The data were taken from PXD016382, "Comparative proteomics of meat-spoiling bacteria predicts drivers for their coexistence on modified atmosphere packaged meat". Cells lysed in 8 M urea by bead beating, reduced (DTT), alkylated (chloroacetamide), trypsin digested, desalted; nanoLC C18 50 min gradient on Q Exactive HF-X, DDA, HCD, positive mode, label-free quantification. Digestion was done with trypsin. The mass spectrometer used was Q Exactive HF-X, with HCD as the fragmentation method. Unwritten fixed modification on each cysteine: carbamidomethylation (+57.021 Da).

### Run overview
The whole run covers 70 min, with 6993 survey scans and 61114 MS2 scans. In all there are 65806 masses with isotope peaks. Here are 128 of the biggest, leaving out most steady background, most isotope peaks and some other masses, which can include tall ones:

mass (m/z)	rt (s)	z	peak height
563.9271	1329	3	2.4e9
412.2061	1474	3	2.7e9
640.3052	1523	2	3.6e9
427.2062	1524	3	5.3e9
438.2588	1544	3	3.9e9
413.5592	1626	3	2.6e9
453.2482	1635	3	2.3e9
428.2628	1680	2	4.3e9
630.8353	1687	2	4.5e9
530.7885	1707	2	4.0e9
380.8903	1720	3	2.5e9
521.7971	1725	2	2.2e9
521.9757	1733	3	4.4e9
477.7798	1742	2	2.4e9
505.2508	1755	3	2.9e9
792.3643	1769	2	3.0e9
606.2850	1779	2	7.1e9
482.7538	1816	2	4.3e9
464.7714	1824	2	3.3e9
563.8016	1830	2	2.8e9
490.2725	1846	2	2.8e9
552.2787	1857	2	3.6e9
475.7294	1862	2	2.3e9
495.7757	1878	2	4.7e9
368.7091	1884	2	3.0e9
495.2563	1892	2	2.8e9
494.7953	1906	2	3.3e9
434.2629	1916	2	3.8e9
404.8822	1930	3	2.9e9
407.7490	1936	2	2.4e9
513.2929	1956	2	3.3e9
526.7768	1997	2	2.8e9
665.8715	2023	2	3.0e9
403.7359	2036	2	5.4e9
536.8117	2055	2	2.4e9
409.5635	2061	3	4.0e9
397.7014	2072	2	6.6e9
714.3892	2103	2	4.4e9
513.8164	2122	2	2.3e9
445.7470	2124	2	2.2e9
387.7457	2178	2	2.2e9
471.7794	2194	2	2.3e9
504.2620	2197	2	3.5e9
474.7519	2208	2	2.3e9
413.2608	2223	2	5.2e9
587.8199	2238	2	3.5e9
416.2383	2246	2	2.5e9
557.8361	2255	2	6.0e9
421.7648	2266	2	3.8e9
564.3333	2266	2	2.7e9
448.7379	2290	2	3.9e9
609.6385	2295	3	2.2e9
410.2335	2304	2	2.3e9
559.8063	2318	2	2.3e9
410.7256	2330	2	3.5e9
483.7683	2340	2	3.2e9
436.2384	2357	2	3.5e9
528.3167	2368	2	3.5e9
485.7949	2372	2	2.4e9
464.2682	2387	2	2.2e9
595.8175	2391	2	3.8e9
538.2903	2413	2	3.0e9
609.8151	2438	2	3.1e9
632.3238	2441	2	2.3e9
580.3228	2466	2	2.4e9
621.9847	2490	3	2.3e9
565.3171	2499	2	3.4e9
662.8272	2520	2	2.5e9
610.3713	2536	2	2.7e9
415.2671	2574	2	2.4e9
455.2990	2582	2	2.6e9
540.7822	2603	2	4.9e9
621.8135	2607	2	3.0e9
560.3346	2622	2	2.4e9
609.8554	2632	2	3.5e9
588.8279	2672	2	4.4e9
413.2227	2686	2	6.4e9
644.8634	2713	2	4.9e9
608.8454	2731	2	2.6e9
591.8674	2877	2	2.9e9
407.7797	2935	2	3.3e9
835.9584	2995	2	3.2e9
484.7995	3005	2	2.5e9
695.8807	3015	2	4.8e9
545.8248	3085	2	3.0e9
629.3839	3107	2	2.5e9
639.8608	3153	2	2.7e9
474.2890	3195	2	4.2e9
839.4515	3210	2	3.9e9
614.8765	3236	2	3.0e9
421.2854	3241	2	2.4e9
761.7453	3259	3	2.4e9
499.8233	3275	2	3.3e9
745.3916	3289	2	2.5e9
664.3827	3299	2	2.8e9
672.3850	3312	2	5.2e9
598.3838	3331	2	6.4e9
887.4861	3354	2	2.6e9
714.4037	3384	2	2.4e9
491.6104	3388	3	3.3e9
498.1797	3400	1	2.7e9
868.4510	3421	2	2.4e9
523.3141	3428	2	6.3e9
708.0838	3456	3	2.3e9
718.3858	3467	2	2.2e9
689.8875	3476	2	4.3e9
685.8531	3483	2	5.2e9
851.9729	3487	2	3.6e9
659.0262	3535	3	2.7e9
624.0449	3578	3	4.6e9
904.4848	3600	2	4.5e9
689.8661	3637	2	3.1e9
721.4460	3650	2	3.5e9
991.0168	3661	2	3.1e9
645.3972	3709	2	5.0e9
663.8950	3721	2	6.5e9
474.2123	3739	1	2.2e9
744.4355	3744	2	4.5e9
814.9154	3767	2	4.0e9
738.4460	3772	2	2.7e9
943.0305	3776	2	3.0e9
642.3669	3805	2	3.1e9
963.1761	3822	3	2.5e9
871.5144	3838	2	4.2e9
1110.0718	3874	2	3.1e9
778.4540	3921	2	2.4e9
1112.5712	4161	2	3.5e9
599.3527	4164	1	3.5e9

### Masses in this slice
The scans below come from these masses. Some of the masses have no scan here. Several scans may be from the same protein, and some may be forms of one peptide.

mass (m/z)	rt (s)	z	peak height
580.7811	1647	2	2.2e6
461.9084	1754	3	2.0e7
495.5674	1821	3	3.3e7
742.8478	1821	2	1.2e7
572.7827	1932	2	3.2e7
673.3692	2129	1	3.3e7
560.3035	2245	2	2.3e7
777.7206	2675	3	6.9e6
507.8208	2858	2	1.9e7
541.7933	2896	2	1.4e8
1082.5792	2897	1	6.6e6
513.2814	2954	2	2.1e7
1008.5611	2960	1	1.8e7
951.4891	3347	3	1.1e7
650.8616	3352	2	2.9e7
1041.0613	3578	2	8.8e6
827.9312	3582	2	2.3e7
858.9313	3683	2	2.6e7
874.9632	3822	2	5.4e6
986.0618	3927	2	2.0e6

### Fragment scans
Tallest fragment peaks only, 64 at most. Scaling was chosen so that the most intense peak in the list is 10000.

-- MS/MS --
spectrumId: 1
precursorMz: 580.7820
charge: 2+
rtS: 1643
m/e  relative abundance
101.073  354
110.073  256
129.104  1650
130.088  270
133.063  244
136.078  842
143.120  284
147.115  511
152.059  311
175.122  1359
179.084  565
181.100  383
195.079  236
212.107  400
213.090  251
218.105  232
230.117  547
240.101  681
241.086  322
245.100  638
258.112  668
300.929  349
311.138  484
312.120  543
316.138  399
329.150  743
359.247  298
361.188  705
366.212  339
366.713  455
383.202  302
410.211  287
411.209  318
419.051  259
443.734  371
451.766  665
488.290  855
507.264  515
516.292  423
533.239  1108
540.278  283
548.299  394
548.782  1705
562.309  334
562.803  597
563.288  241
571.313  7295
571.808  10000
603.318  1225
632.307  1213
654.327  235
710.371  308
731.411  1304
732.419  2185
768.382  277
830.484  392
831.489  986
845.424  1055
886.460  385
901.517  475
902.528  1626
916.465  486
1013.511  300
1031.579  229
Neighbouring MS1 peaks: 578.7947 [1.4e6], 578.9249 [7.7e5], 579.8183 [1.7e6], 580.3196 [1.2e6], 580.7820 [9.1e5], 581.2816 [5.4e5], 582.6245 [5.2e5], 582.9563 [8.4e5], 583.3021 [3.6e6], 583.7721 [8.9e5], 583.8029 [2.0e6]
Interpretation: M[+15.9949]PANVVGDGER - confident, 99%
Source protein: Glutathione biosynthesis bifunctional protein GshAB (gshAB, A0A7Z8CXN3)
Annotated peaks: 175.122 = y1; 181.100 = b2-CH4SO; 245.100 = b2; 316.138 = b3; 361.188 = y3; 507.264 = y10^2+; 533.239 = y5; 548.782 = precursor-CH4SO^2+; 632.307 = y6; 845.424 = y8; 916.465 = y9; 1013.511 = y10

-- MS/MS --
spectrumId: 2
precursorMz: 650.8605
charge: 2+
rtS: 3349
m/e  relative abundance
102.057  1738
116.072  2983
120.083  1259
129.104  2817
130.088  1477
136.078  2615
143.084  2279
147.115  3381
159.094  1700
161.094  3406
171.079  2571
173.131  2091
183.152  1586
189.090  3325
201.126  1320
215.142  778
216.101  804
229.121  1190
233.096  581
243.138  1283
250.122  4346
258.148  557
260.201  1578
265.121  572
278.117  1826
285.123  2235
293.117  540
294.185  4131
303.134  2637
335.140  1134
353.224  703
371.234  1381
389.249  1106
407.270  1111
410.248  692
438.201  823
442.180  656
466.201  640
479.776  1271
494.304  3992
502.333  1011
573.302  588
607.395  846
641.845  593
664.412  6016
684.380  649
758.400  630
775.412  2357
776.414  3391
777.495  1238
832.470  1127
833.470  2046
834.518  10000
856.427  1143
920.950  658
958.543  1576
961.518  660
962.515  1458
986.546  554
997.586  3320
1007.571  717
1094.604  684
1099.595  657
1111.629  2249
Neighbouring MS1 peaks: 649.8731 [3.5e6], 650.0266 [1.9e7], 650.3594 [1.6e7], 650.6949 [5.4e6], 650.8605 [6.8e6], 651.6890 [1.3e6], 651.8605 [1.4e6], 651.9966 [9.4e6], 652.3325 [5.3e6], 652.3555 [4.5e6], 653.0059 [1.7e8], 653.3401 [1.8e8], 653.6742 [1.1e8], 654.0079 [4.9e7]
Interpretation: STNYGLGISIFK picked at isotope +1 - confident, 99%
Source protein: Glutathione biosynthesis bifunctional protein GshAB (gshAB, A0A7Z8CXN3)
Annotated peaks: 120.083 = imm. F; 129.104 = y1-H2O; 130.088 = y1-NH3; 136.078 = imm. Y; 147.115 = y1; 161.094 = a2; 171.079 = b2-H2O; 173.131 = internal IS-CO; 189.090 = b2; 201.126 = internal IS; 216.101 = internal TN; 250.122 = internal NY-CO; 258.148 = internal GIS; 278.117 = internal NY; 285.123 = b3-H2O; 294.185 = y2; 303.134 = b3; 335.140 = internal NYG; 371.234 = internal LGIS; 389.249 = y7^2+; 407.270 = y3; 438.201 = a4; 466.201 = b4; 494.304 = y4; 607.395 = y5; 641.845 = precursor-NH3^2+; 664.412 = y6; 777.495 = y7; 834.518 = y8; 997.586 = y9; 1094.604 = y10-NH3; 1111.629 = y10

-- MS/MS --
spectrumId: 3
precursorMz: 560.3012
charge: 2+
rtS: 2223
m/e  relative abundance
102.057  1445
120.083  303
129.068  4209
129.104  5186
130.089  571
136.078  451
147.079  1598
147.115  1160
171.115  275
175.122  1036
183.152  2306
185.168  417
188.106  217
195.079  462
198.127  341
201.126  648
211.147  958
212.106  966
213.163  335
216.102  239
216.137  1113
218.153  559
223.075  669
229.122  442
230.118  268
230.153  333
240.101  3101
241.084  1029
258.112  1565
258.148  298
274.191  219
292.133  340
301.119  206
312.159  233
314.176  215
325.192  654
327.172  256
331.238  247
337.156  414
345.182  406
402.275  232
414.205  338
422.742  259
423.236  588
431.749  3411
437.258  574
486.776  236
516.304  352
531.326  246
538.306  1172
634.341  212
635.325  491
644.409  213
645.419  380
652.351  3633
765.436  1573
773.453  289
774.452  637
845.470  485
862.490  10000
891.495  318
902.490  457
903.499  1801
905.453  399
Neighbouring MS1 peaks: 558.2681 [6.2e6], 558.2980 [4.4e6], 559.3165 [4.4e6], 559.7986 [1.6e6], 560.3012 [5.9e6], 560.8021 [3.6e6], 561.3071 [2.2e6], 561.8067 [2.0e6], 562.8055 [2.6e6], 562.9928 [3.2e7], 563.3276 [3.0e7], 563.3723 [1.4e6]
Interpretation: EQPLNTYVR - confident, 99%
Source protein: Glutathione biosynthesis bifunctional protein GshAB (gshAB, A0A7Z8CXN3)
Annotated peaks: 102.057 = a1; 136.078 = imm. Y; 175.122 = y1; 183.152 = internal PL-CO; 188.106 = internal NT-CO; 211.147 = internal PL; 216.102 = internal NT; 230.118 = a2; 240.101 = b2-H2O; 241.084 = b2-NH3; 258.112 = b2; 274.191 = y2; 325.192 = internal PLN; 327.172 = a3; 337.156 = b3-H2O; 422.742 = y7-H2O^2+; 423.236 = y7-NH3^2+; 431.749 = y7^2+; 437.258 = y3; 486.776 = y8-H2O^2+; 538.306 = y4; 634.341 = y5-H2O; 635.325 = y5-NH3; 652.351 = y5; 765.436 = y6; 845.470 = y7-NH3; 862.490 = y7

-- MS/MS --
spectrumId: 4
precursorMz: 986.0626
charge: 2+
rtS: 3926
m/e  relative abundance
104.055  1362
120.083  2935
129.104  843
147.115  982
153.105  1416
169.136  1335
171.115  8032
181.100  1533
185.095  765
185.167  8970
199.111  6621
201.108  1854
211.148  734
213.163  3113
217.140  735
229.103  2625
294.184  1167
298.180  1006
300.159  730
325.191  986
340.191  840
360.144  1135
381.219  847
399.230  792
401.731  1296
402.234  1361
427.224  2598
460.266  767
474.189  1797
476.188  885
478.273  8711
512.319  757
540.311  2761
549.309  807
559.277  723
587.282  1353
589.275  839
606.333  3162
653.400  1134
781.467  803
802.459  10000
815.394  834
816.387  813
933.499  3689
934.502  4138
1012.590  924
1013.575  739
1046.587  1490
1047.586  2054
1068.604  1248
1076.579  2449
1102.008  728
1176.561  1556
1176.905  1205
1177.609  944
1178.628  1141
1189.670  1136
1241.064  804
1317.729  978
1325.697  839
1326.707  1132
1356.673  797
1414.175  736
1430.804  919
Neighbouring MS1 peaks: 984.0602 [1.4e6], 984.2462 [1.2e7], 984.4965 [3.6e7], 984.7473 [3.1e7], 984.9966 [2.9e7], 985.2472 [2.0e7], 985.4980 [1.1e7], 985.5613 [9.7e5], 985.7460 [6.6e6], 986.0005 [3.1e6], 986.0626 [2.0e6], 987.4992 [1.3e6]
Interpretation: SPLELIQLGEIEQLM[+15.9949]LK picked at isotope +1 - fairly confident, 90%
Source protein: Glutathione biosynthesis bifunctional protein GshAB (gshAB, A0A7Z8CXN3)
Annotated peaks: 104.055 = imm. M; 129.104 = y1-H2O; 147.115 = y1; 185.095 = b2; 298.180 = b3; 399.230 = a4; 427.224 = b4; 512.319 = a5; 540.311 = b5; 653.400 = b6; 781.467 = b7; 1076.579 = y9; 1189.670 = y10; 1317.729 = y11; 1430.804 = y12

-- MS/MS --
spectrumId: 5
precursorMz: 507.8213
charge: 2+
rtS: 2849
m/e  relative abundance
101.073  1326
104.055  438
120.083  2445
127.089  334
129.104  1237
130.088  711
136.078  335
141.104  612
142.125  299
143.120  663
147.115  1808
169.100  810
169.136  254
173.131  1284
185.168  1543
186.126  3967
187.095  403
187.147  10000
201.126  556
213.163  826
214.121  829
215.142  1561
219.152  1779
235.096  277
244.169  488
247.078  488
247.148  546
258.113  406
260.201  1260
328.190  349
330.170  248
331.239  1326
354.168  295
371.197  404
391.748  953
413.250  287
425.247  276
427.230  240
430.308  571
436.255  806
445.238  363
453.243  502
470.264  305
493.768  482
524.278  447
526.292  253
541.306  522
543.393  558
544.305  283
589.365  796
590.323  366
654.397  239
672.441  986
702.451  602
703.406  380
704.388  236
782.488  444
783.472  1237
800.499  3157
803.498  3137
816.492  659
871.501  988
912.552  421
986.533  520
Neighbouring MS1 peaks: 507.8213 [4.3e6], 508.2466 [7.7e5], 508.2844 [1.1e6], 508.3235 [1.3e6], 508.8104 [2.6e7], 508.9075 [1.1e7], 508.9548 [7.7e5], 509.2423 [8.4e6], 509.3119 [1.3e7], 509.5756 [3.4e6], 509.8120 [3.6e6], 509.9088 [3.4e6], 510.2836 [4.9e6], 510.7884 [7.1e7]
Interpretation: TIQELVAIK - confident, 99%
Source protein: Glutathione biosynthesis bifunctional protein GshAB (gshAB, A0A7Z8CXN3)
Annotated peaks: 101.073 = imm. Q; 129.104 = y1-H2O; 130.088 = y1-NH3; 147.115 = y1; 185.168 = internal LV-CO; 187.147 = a2; 213.163 = internal LV; 215.142 = b2; 258.113 = internal QE; 260.201 = y2; 331.239 = y3; 371.197 = internal IQE; 391.748 = y7-H2O^2+; 430.308 = y4; 470.264 = internal QELV; 543.393 = y5; 672.441 = y6; 782.488 = y7-H2O; 783.472 = y7-NH3; 800.499 = y7

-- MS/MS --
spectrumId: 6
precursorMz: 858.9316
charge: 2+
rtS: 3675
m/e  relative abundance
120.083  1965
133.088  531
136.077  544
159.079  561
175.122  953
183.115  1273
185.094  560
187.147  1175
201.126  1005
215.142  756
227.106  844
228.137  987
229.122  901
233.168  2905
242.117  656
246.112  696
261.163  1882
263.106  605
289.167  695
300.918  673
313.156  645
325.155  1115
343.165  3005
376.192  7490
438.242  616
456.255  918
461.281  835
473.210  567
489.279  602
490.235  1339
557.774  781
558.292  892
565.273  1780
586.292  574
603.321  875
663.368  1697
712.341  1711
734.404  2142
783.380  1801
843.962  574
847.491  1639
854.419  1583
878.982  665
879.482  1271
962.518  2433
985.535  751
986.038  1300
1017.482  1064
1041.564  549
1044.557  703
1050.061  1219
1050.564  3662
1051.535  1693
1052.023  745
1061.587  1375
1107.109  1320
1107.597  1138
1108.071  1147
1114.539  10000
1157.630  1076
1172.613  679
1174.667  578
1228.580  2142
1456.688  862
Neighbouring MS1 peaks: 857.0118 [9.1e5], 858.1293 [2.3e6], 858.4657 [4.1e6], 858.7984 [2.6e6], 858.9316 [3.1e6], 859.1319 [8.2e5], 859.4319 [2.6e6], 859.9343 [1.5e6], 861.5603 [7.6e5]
Interpretation: IFDLNPYAAFGMTEK - confident, 99%
Source protein: Glutathione biosynthesis bifunctional protein GshAB (gshAB, A0A7Z8CXN3)
Annotated peaks: 120.083 = imm. F; 136.077 = imm. Y; 201.126 = internal DL-CO; 228.137 = internal LN; 229.122 = internal DL; 233.168 = a2; 261.163 = b2; 263.106 = internal FD; 343.165 = internal DLN; 376.192 = b3; 461.281 = a4; 489.279 = b4; 490.235 = y4-H2O; 557.774 = y10^2+; 565.273 = y5; 586.292 = b5-NH3; 603.321 = b5; 712.341 = y6; 783.380 = y7; 854.419 = y8; 1017.482 = y9; 1114.539 = y10; 1228.580 = y11; 1456.688 = y13

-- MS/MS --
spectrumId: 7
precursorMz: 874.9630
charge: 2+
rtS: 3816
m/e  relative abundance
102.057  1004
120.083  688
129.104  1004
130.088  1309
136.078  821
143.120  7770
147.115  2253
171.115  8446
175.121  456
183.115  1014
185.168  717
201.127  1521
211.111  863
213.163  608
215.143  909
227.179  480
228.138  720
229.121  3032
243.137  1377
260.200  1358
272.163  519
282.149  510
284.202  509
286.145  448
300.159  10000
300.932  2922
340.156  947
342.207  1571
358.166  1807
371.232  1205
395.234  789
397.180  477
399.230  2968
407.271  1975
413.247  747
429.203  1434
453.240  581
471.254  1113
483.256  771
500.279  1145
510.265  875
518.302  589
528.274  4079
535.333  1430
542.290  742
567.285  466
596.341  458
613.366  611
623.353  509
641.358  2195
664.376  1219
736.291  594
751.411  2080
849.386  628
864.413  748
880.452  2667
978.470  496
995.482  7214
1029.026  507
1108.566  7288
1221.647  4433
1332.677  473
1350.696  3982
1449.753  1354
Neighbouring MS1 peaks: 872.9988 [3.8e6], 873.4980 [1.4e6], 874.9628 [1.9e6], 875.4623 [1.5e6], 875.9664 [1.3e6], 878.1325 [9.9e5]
Interpretation: GIEVEILDESEQFLK - confident, 99%
Source protein: Glutathione biosynthesis bifunctional protein GshAB (gshAB, A0A7Z8CXN3)
Annotated peaks: 102.057 = imm. E; 120.083 = imm. F; 129.104 = y1-H2O; 130.088 = y1-NH3; 143.120 = a2; 147.115 = y1; 171.115 = b2; 201.127 = internal EV-CO; 211.111 = internal EV-H2O; 215.143 = internal IE-CO; 227.179 = internal IL; 229.121 = internal EV; 243.137 = internal IE; 260.200 = y2; 272.163 = a3; 282.149 = b3-H2O; 300.159 = b3; 340.156 = internal EVE-H2O; 342.207 = internal IEV; 358.166 = internal EVE; 371.232 = a4; 399.230 = b4; 407.271 = y3; 471.254 = internal IEVE; 500.279 = a5; 510.265 = b5-H2O; 518.302 = y4-NH3; 528.274 = b5; 535.333 = y4; 613.366 = a6; 623.353 = b6-H2O; 641.358 = b6; 664.376 = y5; 751.411 = y6; 880.452 = y7; 995.482 = y8; 1108.566 = y9; 1221.647 = y10; 1332.677 = y11-H2O; 1350.696 = y11

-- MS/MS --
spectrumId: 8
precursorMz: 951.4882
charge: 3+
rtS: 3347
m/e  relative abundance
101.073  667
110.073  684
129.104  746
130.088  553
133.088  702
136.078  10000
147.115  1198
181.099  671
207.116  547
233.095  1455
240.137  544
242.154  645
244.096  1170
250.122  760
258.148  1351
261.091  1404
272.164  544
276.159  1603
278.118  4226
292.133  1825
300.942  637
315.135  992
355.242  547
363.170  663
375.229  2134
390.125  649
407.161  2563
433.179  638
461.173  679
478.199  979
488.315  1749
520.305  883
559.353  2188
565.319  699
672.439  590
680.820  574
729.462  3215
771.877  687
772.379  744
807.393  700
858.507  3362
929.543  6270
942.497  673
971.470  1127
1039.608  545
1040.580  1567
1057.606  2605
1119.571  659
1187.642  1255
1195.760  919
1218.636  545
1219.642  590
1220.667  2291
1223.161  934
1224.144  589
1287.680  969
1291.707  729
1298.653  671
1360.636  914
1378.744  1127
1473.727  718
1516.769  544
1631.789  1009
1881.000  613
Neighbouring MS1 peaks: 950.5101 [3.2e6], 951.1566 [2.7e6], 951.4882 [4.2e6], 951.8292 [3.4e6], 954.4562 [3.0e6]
Interpretation: YNEATALAHPYEISAYQAEGLALVEK picked at isotope +1 - confident, 99%
Source protein: Glutathione biosynthesis bifunctional protein GshAB (gshAB, A0A7Z8CXN3)
Annotated peaks: 101.073 = imm. Q; 110.073 = imm. H; 129.104 = y1-H2O; 130.088 = y1-NH3; 136.078 = imm. Y; 147.115 = y1; 242.154 = internal GLA; 244.096 = internal NE; 250.122 = a2; 258.148 = y2-H2O; 261.091 = b2-NH3; 272.164 = internal ISA; 276.159 = y2; 278.118 = b2; 292.133 = internal YQ; 315.135 = internal NEA; 355.242 = internal GLAL; 363.170 = internal AYQ; 375.229 = y3; 407.161 = b3; 461.173 = b4-NH3; 478.199 = b4; 488.315 = y4; 520.305 = y10-H2O^2+; 559.353 = y5; 672.439 = y6; 680.820 = b12^2+; 729.462 = y7; 771.877 = b14-H2O^2+; 772.379 = b14-H2O^2+ isotope; 807.393 = b15-H2O^2+; 858.507 = y8; 929.543 = y9; 971.470 = b9; 1040.580 = y10-NH3; 1057.606 = y10; 1187.642 = y22^2+; 1220.667 = y11; 1223.161 = y23^2+; 1287.680 = y24^2+; 1291.707 = y12; 1360.636 = b12; 1378.744 = y13; 1473.727 = b13; 1631.789 = b15; 1881.000 = y17

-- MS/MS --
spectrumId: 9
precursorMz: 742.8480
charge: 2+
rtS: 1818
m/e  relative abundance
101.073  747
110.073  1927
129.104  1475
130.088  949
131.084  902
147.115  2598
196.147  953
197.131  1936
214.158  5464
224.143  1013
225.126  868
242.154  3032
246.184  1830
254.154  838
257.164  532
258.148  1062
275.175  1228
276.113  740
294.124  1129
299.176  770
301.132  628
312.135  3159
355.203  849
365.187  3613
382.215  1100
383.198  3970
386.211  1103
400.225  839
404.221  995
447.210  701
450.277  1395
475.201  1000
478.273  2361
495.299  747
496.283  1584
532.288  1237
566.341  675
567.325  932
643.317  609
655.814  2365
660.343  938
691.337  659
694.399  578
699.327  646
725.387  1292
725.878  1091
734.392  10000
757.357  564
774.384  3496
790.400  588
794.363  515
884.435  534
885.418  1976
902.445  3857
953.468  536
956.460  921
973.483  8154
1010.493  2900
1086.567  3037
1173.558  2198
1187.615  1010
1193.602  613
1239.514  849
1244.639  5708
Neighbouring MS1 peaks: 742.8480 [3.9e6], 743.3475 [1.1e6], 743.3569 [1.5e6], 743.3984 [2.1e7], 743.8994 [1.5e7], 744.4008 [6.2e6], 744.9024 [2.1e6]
Interpretation: SSHYGYVNSEDVK - confident, 99%
Source protein: Glutathione biosynthesis bifunctional protein GshAB (gshAB, A0A7Z8CXN3)
Annotated peaks: 110.073 = imm. H; 129.104 = y1-H2O; 130.088 = y1-NH3; 147.115 = y1; 246.184 = y2; 294.124 = b3-H2O; 312.135 = b3; 475.201 = b4; 655.814 = y11^2+; 691.337 = y6; 699.327 = y12^2+; 790.400 = y7; 794.363 = b7; 953.468 = y8; 1010.493 = y9; 1173.558 = y10; 1239.514 = b11
Probable second peptide in the scan: QLGTLAQNQQEQK, charge 2, m/z 743.40; its peaks: 242.154 = b2; 275.175 = y2; 299.176 = b3; 400.225 = b4; 404.221 = y3; 660.343 = y5; 774.384 = y6; 902.445 = y7; 973.483 = y8; 1086.567 = y9; 1187.615 = y10; 1244.639 = y11

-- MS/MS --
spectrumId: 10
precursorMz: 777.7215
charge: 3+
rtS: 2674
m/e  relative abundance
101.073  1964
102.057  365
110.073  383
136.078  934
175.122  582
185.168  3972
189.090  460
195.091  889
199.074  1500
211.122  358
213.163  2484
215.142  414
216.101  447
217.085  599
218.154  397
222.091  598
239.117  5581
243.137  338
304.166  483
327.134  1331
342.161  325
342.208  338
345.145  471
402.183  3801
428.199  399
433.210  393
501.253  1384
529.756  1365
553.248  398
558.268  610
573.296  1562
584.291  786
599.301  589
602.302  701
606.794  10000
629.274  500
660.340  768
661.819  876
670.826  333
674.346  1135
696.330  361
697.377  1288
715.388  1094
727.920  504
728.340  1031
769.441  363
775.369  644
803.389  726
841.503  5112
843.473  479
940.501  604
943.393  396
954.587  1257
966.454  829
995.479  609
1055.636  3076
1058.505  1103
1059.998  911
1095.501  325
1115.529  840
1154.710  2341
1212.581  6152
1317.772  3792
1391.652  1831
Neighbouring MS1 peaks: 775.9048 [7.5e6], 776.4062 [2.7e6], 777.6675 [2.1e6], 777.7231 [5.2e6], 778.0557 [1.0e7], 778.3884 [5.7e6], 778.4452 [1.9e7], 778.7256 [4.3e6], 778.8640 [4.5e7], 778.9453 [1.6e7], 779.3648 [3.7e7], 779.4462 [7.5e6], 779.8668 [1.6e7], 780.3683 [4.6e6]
Interpretation: VLESAGFHVPAGAEYETPEEAK - fairly confident, 90%
Source protein: Glutathione biosynthesis bifunctional protein GshAB (gshAB, A0A7Z8CXN3)
Annotated peaks: 102.057 = imm. E; 110.073 = imm. H; 136.078 = imm. Y; 185.168 = a2; 213.163 = b2; 216.101 = internal SAG; 218.154 = y2; 342.161 = internal GFH; 342.208 = b3; 345.145 = internal ESAG; 573.296 = y5; 674.346 = y6; 696.330 = y13^2+; 803.389 = y7; 940.501 = b9; 966.454 = y8; 995.479 = y19^2+; 1059.998 = y20^2+; 1095.501 = y9; 1391.652 = y13
Probable second peptide in the scan: THYVTLPSQIIQR, charge 2, m/z 778.44; its peaks: 175.122 = y1; 239.117 = b2; 402.183 = b3; 501.253 = b4; 602.302 = b5; 715.388 = b6; 841.503 = y7; 954.587 = y8; 1055.636 = y9; 1154.710 = y10; 1317.772 = y11

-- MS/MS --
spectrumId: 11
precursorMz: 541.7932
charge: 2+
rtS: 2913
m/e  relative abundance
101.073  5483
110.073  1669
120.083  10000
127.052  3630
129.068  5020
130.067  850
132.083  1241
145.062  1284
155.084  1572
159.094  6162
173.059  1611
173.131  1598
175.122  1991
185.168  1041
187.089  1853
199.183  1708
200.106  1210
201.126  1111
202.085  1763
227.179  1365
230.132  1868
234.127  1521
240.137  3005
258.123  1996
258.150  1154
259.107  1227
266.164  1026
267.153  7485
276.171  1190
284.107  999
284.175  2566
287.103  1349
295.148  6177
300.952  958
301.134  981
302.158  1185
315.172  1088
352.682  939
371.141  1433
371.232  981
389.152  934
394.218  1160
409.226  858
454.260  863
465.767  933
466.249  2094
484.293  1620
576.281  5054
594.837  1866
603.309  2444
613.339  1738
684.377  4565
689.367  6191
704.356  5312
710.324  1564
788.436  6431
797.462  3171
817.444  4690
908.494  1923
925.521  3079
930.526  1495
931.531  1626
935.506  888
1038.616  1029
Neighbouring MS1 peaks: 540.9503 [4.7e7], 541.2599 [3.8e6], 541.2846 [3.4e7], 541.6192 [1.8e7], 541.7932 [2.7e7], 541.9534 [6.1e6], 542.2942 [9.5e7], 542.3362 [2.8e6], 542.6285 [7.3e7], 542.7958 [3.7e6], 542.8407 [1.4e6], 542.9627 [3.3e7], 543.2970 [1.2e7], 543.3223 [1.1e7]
Interpretation: FFVLGNETR - confident, 99%
Source protein: Glutathione biosynthesis bifunctional protein GshAB (gshAB, A0A7Z8CXN3)
Annotated peaks: 120.083 = imm. F; 175.122 = y1; 267.153 = a2; 276.171 = y2; 295.148 = b2; 394.218 = b3; 576.281 = y5; 689.367 = y6; 788.436 = y7; 935.506 = y8
Probable second peptide in the scan: GAAWNSIQIAESLHK, charge 3, m/z 542.29; its peaks: 129.068 = b2; 200.106 = b3; 284.175 = y2; 484.293 = y4; 613.339 = y5; 684.377 = y6; 797.462 = y7; 925.521 = y8

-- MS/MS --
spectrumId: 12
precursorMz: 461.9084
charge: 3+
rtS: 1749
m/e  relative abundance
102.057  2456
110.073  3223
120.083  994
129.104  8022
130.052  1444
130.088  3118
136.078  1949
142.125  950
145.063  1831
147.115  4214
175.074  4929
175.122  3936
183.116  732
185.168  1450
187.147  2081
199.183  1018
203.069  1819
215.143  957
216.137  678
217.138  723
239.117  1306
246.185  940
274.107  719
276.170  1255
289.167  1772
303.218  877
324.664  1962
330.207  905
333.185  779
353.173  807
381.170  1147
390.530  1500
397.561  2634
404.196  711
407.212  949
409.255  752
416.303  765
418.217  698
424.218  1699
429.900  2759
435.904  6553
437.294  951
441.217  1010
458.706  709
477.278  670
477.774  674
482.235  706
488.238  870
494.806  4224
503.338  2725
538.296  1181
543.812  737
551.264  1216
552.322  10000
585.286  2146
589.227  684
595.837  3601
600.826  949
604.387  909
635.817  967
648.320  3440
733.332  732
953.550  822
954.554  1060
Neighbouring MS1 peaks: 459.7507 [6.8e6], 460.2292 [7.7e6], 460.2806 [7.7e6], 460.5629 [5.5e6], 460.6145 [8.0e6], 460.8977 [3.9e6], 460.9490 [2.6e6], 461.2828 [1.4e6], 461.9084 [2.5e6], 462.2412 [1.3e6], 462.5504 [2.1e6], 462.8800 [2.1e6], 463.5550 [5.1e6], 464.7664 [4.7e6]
Interpretation: LTHEDHIEYVK - confident, 99%
Source protein: Glutathione biosynthesis bifunctional protein GshAB (gshAB, A0A7Z8CXN3)
Annotated peaks: 102.057 = imm. E; 110.073 = imm. H; 129.104 = y1-H2O; 130.088 = y1-NH3; 136.078 = imm. Y; 147.115 = y1; 187.147 = a2; 215.143 = b2; 246.185 = y2; 390.530 = y9^3+; 409.255 = y3; 488.238 = b8^2+; 538.296 = y4; 585.286 = y9^2+; 635.817 = y10^2+; 733.332 = b6

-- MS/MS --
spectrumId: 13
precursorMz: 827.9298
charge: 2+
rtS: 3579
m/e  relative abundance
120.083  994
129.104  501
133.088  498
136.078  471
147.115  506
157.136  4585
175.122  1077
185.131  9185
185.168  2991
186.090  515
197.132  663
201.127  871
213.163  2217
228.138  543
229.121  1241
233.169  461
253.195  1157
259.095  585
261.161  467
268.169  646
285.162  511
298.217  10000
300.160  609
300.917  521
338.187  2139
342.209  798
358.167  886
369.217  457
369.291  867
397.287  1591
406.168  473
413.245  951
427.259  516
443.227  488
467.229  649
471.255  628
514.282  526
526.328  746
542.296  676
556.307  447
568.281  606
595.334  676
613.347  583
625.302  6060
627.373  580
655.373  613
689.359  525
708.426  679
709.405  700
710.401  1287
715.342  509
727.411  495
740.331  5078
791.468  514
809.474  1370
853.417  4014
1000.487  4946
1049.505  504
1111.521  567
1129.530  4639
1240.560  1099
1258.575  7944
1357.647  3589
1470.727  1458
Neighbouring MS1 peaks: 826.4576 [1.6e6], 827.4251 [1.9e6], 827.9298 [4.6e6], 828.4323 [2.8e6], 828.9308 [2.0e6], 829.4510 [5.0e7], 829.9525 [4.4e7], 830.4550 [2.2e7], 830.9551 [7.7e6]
Interpretation: AILVEEFIDGTEYR - confident, 99%
Source protein: Glutathione biosynthesis bifunctional protein GshAB (gshAB, A0A7Z8CXN3)
Annotated peaks: 120.083 = imm. F; 136.078 = imm. Y; 157.136 = a2; 175.122 = y1; 185.131 = b2; 185.168 = internal LV-CO; 201.127 = internal VE-CO; 213.163 = internal LV; 229.121 = internal VE; 233.169 = internal FI-CO; 259.095 = internal EE; 261.161 = internal FI; 298.217 = b3; 338.187 = y2; 342.209 = internal LVE; 358.167 = internal VEE; 369.291 = a4; 397.287 = b4; 406.168 = internal EEF; 467.229 = y3; 471.255 = internal LVEE; 526.328 = b5; 568.281 = y4; 625.302 = y5; 655.373 = b6; 740.331 = y6; 853.417 = y7; 1000.487 = y8; 1111.521 = y9-H2O; 1129.530 = y9; 1240.560 = y10-H2O; 1258.575 = y10; 1357.647 = y11; 1470.727 = y12

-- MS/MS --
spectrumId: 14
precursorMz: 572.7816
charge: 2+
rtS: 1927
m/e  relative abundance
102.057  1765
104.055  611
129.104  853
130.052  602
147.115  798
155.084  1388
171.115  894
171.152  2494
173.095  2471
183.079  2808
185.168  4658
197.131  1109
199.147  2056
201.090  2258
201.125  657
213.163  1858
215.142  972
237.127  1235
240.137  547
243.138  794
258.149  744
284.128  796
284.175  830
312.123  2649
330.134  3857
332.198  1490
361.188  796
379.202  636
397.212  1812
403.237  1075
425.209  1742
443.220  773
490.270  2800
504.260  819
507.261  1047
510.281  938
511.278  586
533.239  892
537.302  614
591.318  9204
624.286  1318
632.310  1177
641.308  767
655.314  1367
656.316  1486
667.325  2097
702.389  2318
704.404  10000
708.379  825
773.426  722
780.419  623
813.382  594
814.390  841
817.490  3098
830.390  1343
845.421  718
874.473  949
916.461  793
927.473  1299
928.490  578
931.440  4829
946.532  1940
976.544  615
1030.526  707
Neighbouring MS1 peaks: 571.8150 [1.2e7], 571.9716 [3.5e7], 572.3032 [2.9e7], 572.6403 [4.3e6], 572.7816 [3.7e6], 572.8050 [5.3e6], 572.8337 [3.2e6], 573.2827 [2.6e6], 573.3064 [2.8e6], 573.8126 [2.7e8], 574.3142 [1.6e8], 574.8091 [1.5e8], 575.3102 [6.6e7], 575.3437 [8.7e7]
Relative to scan 1, the neutral mass is about 16.00 Da lighter. Shared peaks include scan 1's y3, y5, y6, y8, y9 and y10^2+.
Interpretation: MPANVVGDGER - fairly confident, 90%
Source protein: Glutathione biosynthesis bifunctional protein GshAB (gshAB, A0A7Z8CXN3)
Annotated peaks: 102.057 = imm. E; 104.055 = imm. M; 361.188 = y3; 507.261 = y10^2+; 533.239 = y5; 632.310 = y6; 845.421 = y8; 916.461 = y9

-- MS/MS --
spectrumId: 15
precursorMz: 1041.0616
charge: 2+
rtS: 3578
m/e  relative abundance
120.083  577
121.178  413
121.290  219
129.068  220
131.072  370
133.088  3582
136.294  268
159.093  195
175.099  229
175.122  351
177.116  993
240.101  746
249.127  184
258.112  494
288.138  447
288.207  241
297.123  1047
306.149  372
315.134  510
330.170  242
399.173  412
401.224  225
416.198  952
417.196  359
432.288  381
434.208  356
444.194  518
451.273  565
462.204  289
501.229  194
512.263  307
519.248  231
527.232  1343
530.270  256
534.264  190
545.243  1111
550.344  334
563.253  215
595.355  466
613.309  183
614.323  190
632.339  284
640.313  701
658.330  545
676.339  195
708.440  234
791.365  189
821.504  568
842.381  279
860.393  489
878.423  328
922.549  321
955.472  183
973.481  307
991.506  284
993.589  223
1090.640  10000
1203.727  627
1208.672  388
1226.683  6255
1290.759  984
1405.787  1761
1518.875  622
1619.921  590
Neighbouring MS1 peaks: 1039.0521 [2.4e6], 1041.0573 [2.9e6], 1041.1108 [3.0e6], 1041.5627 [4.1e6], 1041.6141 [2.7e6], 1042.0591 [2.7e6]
Interpretation: EQGFTIDSIPATGTIVYLR - confident, 99%
Source protein: Glutathione biosynthesis bifunctional protein GshAB (gshAB, A0A7Z8CXN3)
Annotated peaks: 120.083 = imm. F; 175.122 = y1; 240.101 = b2-H2O; 249.127 = internal FT; 258.112 = b2; 288.138 = internal GFT-H2O; 288.207 = y2; 297.123 = b3-H2O; 306.149 = internal GFT; 315.134 = b3; 330.170 = internal TID; 434.208 = a4; 444.194 = b4-H2O; 451.273 = y3; 462.204 = b4; 545.243 = b5-H2O; 550.344 = y4; 563.253 = b5; 658.330 = b6-H2O; 676.339 = b6; 791.365 = b7; 821.504 = y7; 860.393 = b8-H2O; 922.549 = y8; 973.481 = b9-H2O; 993.589 = y9; 1090.640 = y10; 1203.727 = y11; 1290.759 = y12; 1405.787 = y13; 1518.875 = y14; 1619.921 = y15

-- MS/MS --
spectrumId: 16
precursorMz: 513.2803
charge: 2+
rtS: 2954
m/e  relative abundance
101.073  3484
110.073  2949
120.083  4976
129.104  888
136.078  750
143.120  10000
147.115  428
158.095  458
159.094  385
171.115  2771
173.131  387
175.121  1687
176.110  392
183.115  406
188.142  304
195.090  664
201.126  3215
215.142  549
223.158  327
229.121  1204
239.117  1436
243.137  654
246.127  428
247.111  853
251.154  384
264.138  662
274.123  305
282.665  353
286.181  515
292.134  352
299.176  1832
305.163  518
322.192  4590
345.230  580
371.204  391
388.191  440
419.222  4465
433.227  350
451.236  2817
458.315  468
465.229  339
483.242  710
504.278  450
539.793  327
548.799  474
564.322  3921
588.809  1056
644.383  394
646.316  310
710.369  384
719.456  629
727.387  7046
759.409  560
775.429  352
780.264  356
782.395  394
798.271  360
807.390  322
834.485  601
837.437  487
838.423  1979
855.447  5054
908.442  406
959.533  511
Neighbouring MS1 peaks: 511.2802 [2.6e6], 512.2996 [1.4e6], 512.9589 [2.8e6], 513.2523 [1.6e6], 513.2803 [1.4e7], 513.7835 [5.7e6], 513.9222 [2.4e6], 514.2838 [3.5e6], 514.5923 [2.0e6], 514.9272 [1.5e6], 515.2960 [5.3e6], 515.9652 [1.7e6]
Interpretation: GIQYLEFR - confident, 99%
Source protein: Glutathione biosynthesis bifunctional protein GshAB (gshAB, A0A7Z8CXN3)
Annotated peaks: 101.073 = imm. Q; 120.083 = imm. F; 136.078 = imm. Y; 143.120 = a2; 158.095 = y1-NH3; 171.115 = b2; 175.121 = y1; 215.142 = internal LE-CO; 243.137 = internal LE; 264.138 = internal QY-CO; 282.665 = y4^2+; 292.134 = internal QY; 299.176 = b3; 305.163 = y2-NH3; 322.192 = y2; 419.222 = y6-H2O^2+; 433.227 = y3-H2O; 451.236 = y3; 504.278 = precursor-H2O^2+; 564.322 = y4; 727.387 = y5; 837.437 = y6-H2O; 838.423 = y6-NH3; 855.447 = y6

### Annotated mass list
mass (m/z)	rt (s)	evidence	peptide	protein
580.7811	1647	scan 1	M[+15.9949]PANVVGDGER	gshAB
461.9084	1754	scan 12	LTHEDHIEYVK	gshAB
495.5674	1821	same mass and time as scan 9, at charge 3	SSHYGYVNSEDVK	gshAB
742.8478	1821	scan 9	SSHYGYVNSEDVK	gshAB
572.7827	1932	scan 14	MPANVVGDGER	gshAB
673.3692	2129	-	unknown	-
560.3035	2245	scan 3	EQPLNTYVR	gshAB
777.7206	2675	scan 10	VLESAGFHVPAGAEYETPEEAK	gshAB
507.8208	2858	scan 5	TIQELVAIK	gshAB
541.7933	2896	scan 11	FFVLGNETR	gshAB
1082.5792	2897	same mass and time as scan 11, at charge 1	FFVLGNETR	gshAB
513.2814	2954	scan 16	GIQYLEFR	gshAB
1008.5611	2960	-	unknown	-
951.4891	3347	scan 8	YNEATALAHPYEISAYQAEGLALVEK picked at isotope +1	gshAB
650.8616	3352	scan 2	STNYGLGISIFK picked at isotope +1	gshAB
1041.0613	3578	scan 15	EQGFTIDSIPATGTIVYLR	gshAB
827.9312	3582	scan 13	AILVEEFIDGTEYR	gshAB
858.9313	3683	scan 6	IFDLNPYAAFGMTEK	gshAB
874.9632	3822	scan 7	GIEVEILDESEQFLK	gshAB
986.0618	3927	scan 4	SPLELIQLGEIEQLM[+15.9949]LK picked at isotope +1	gshAB

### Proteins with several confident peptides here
- Scans 1, 2, 3, 4, 5, 6, 7, 8, 9, 10, 11, 12, 13, 14, 15 and 16: 15 peptides of Glutathione biosynthesis bifunctional protein GshAB (gshAB, A0A7Z8CXN3). These scans cover residues 209-217, 221-233, 280-302, 332-357, 446-471, 496-517, 534-545, 566-588, 594-613 and 625-660 of its 767 residues.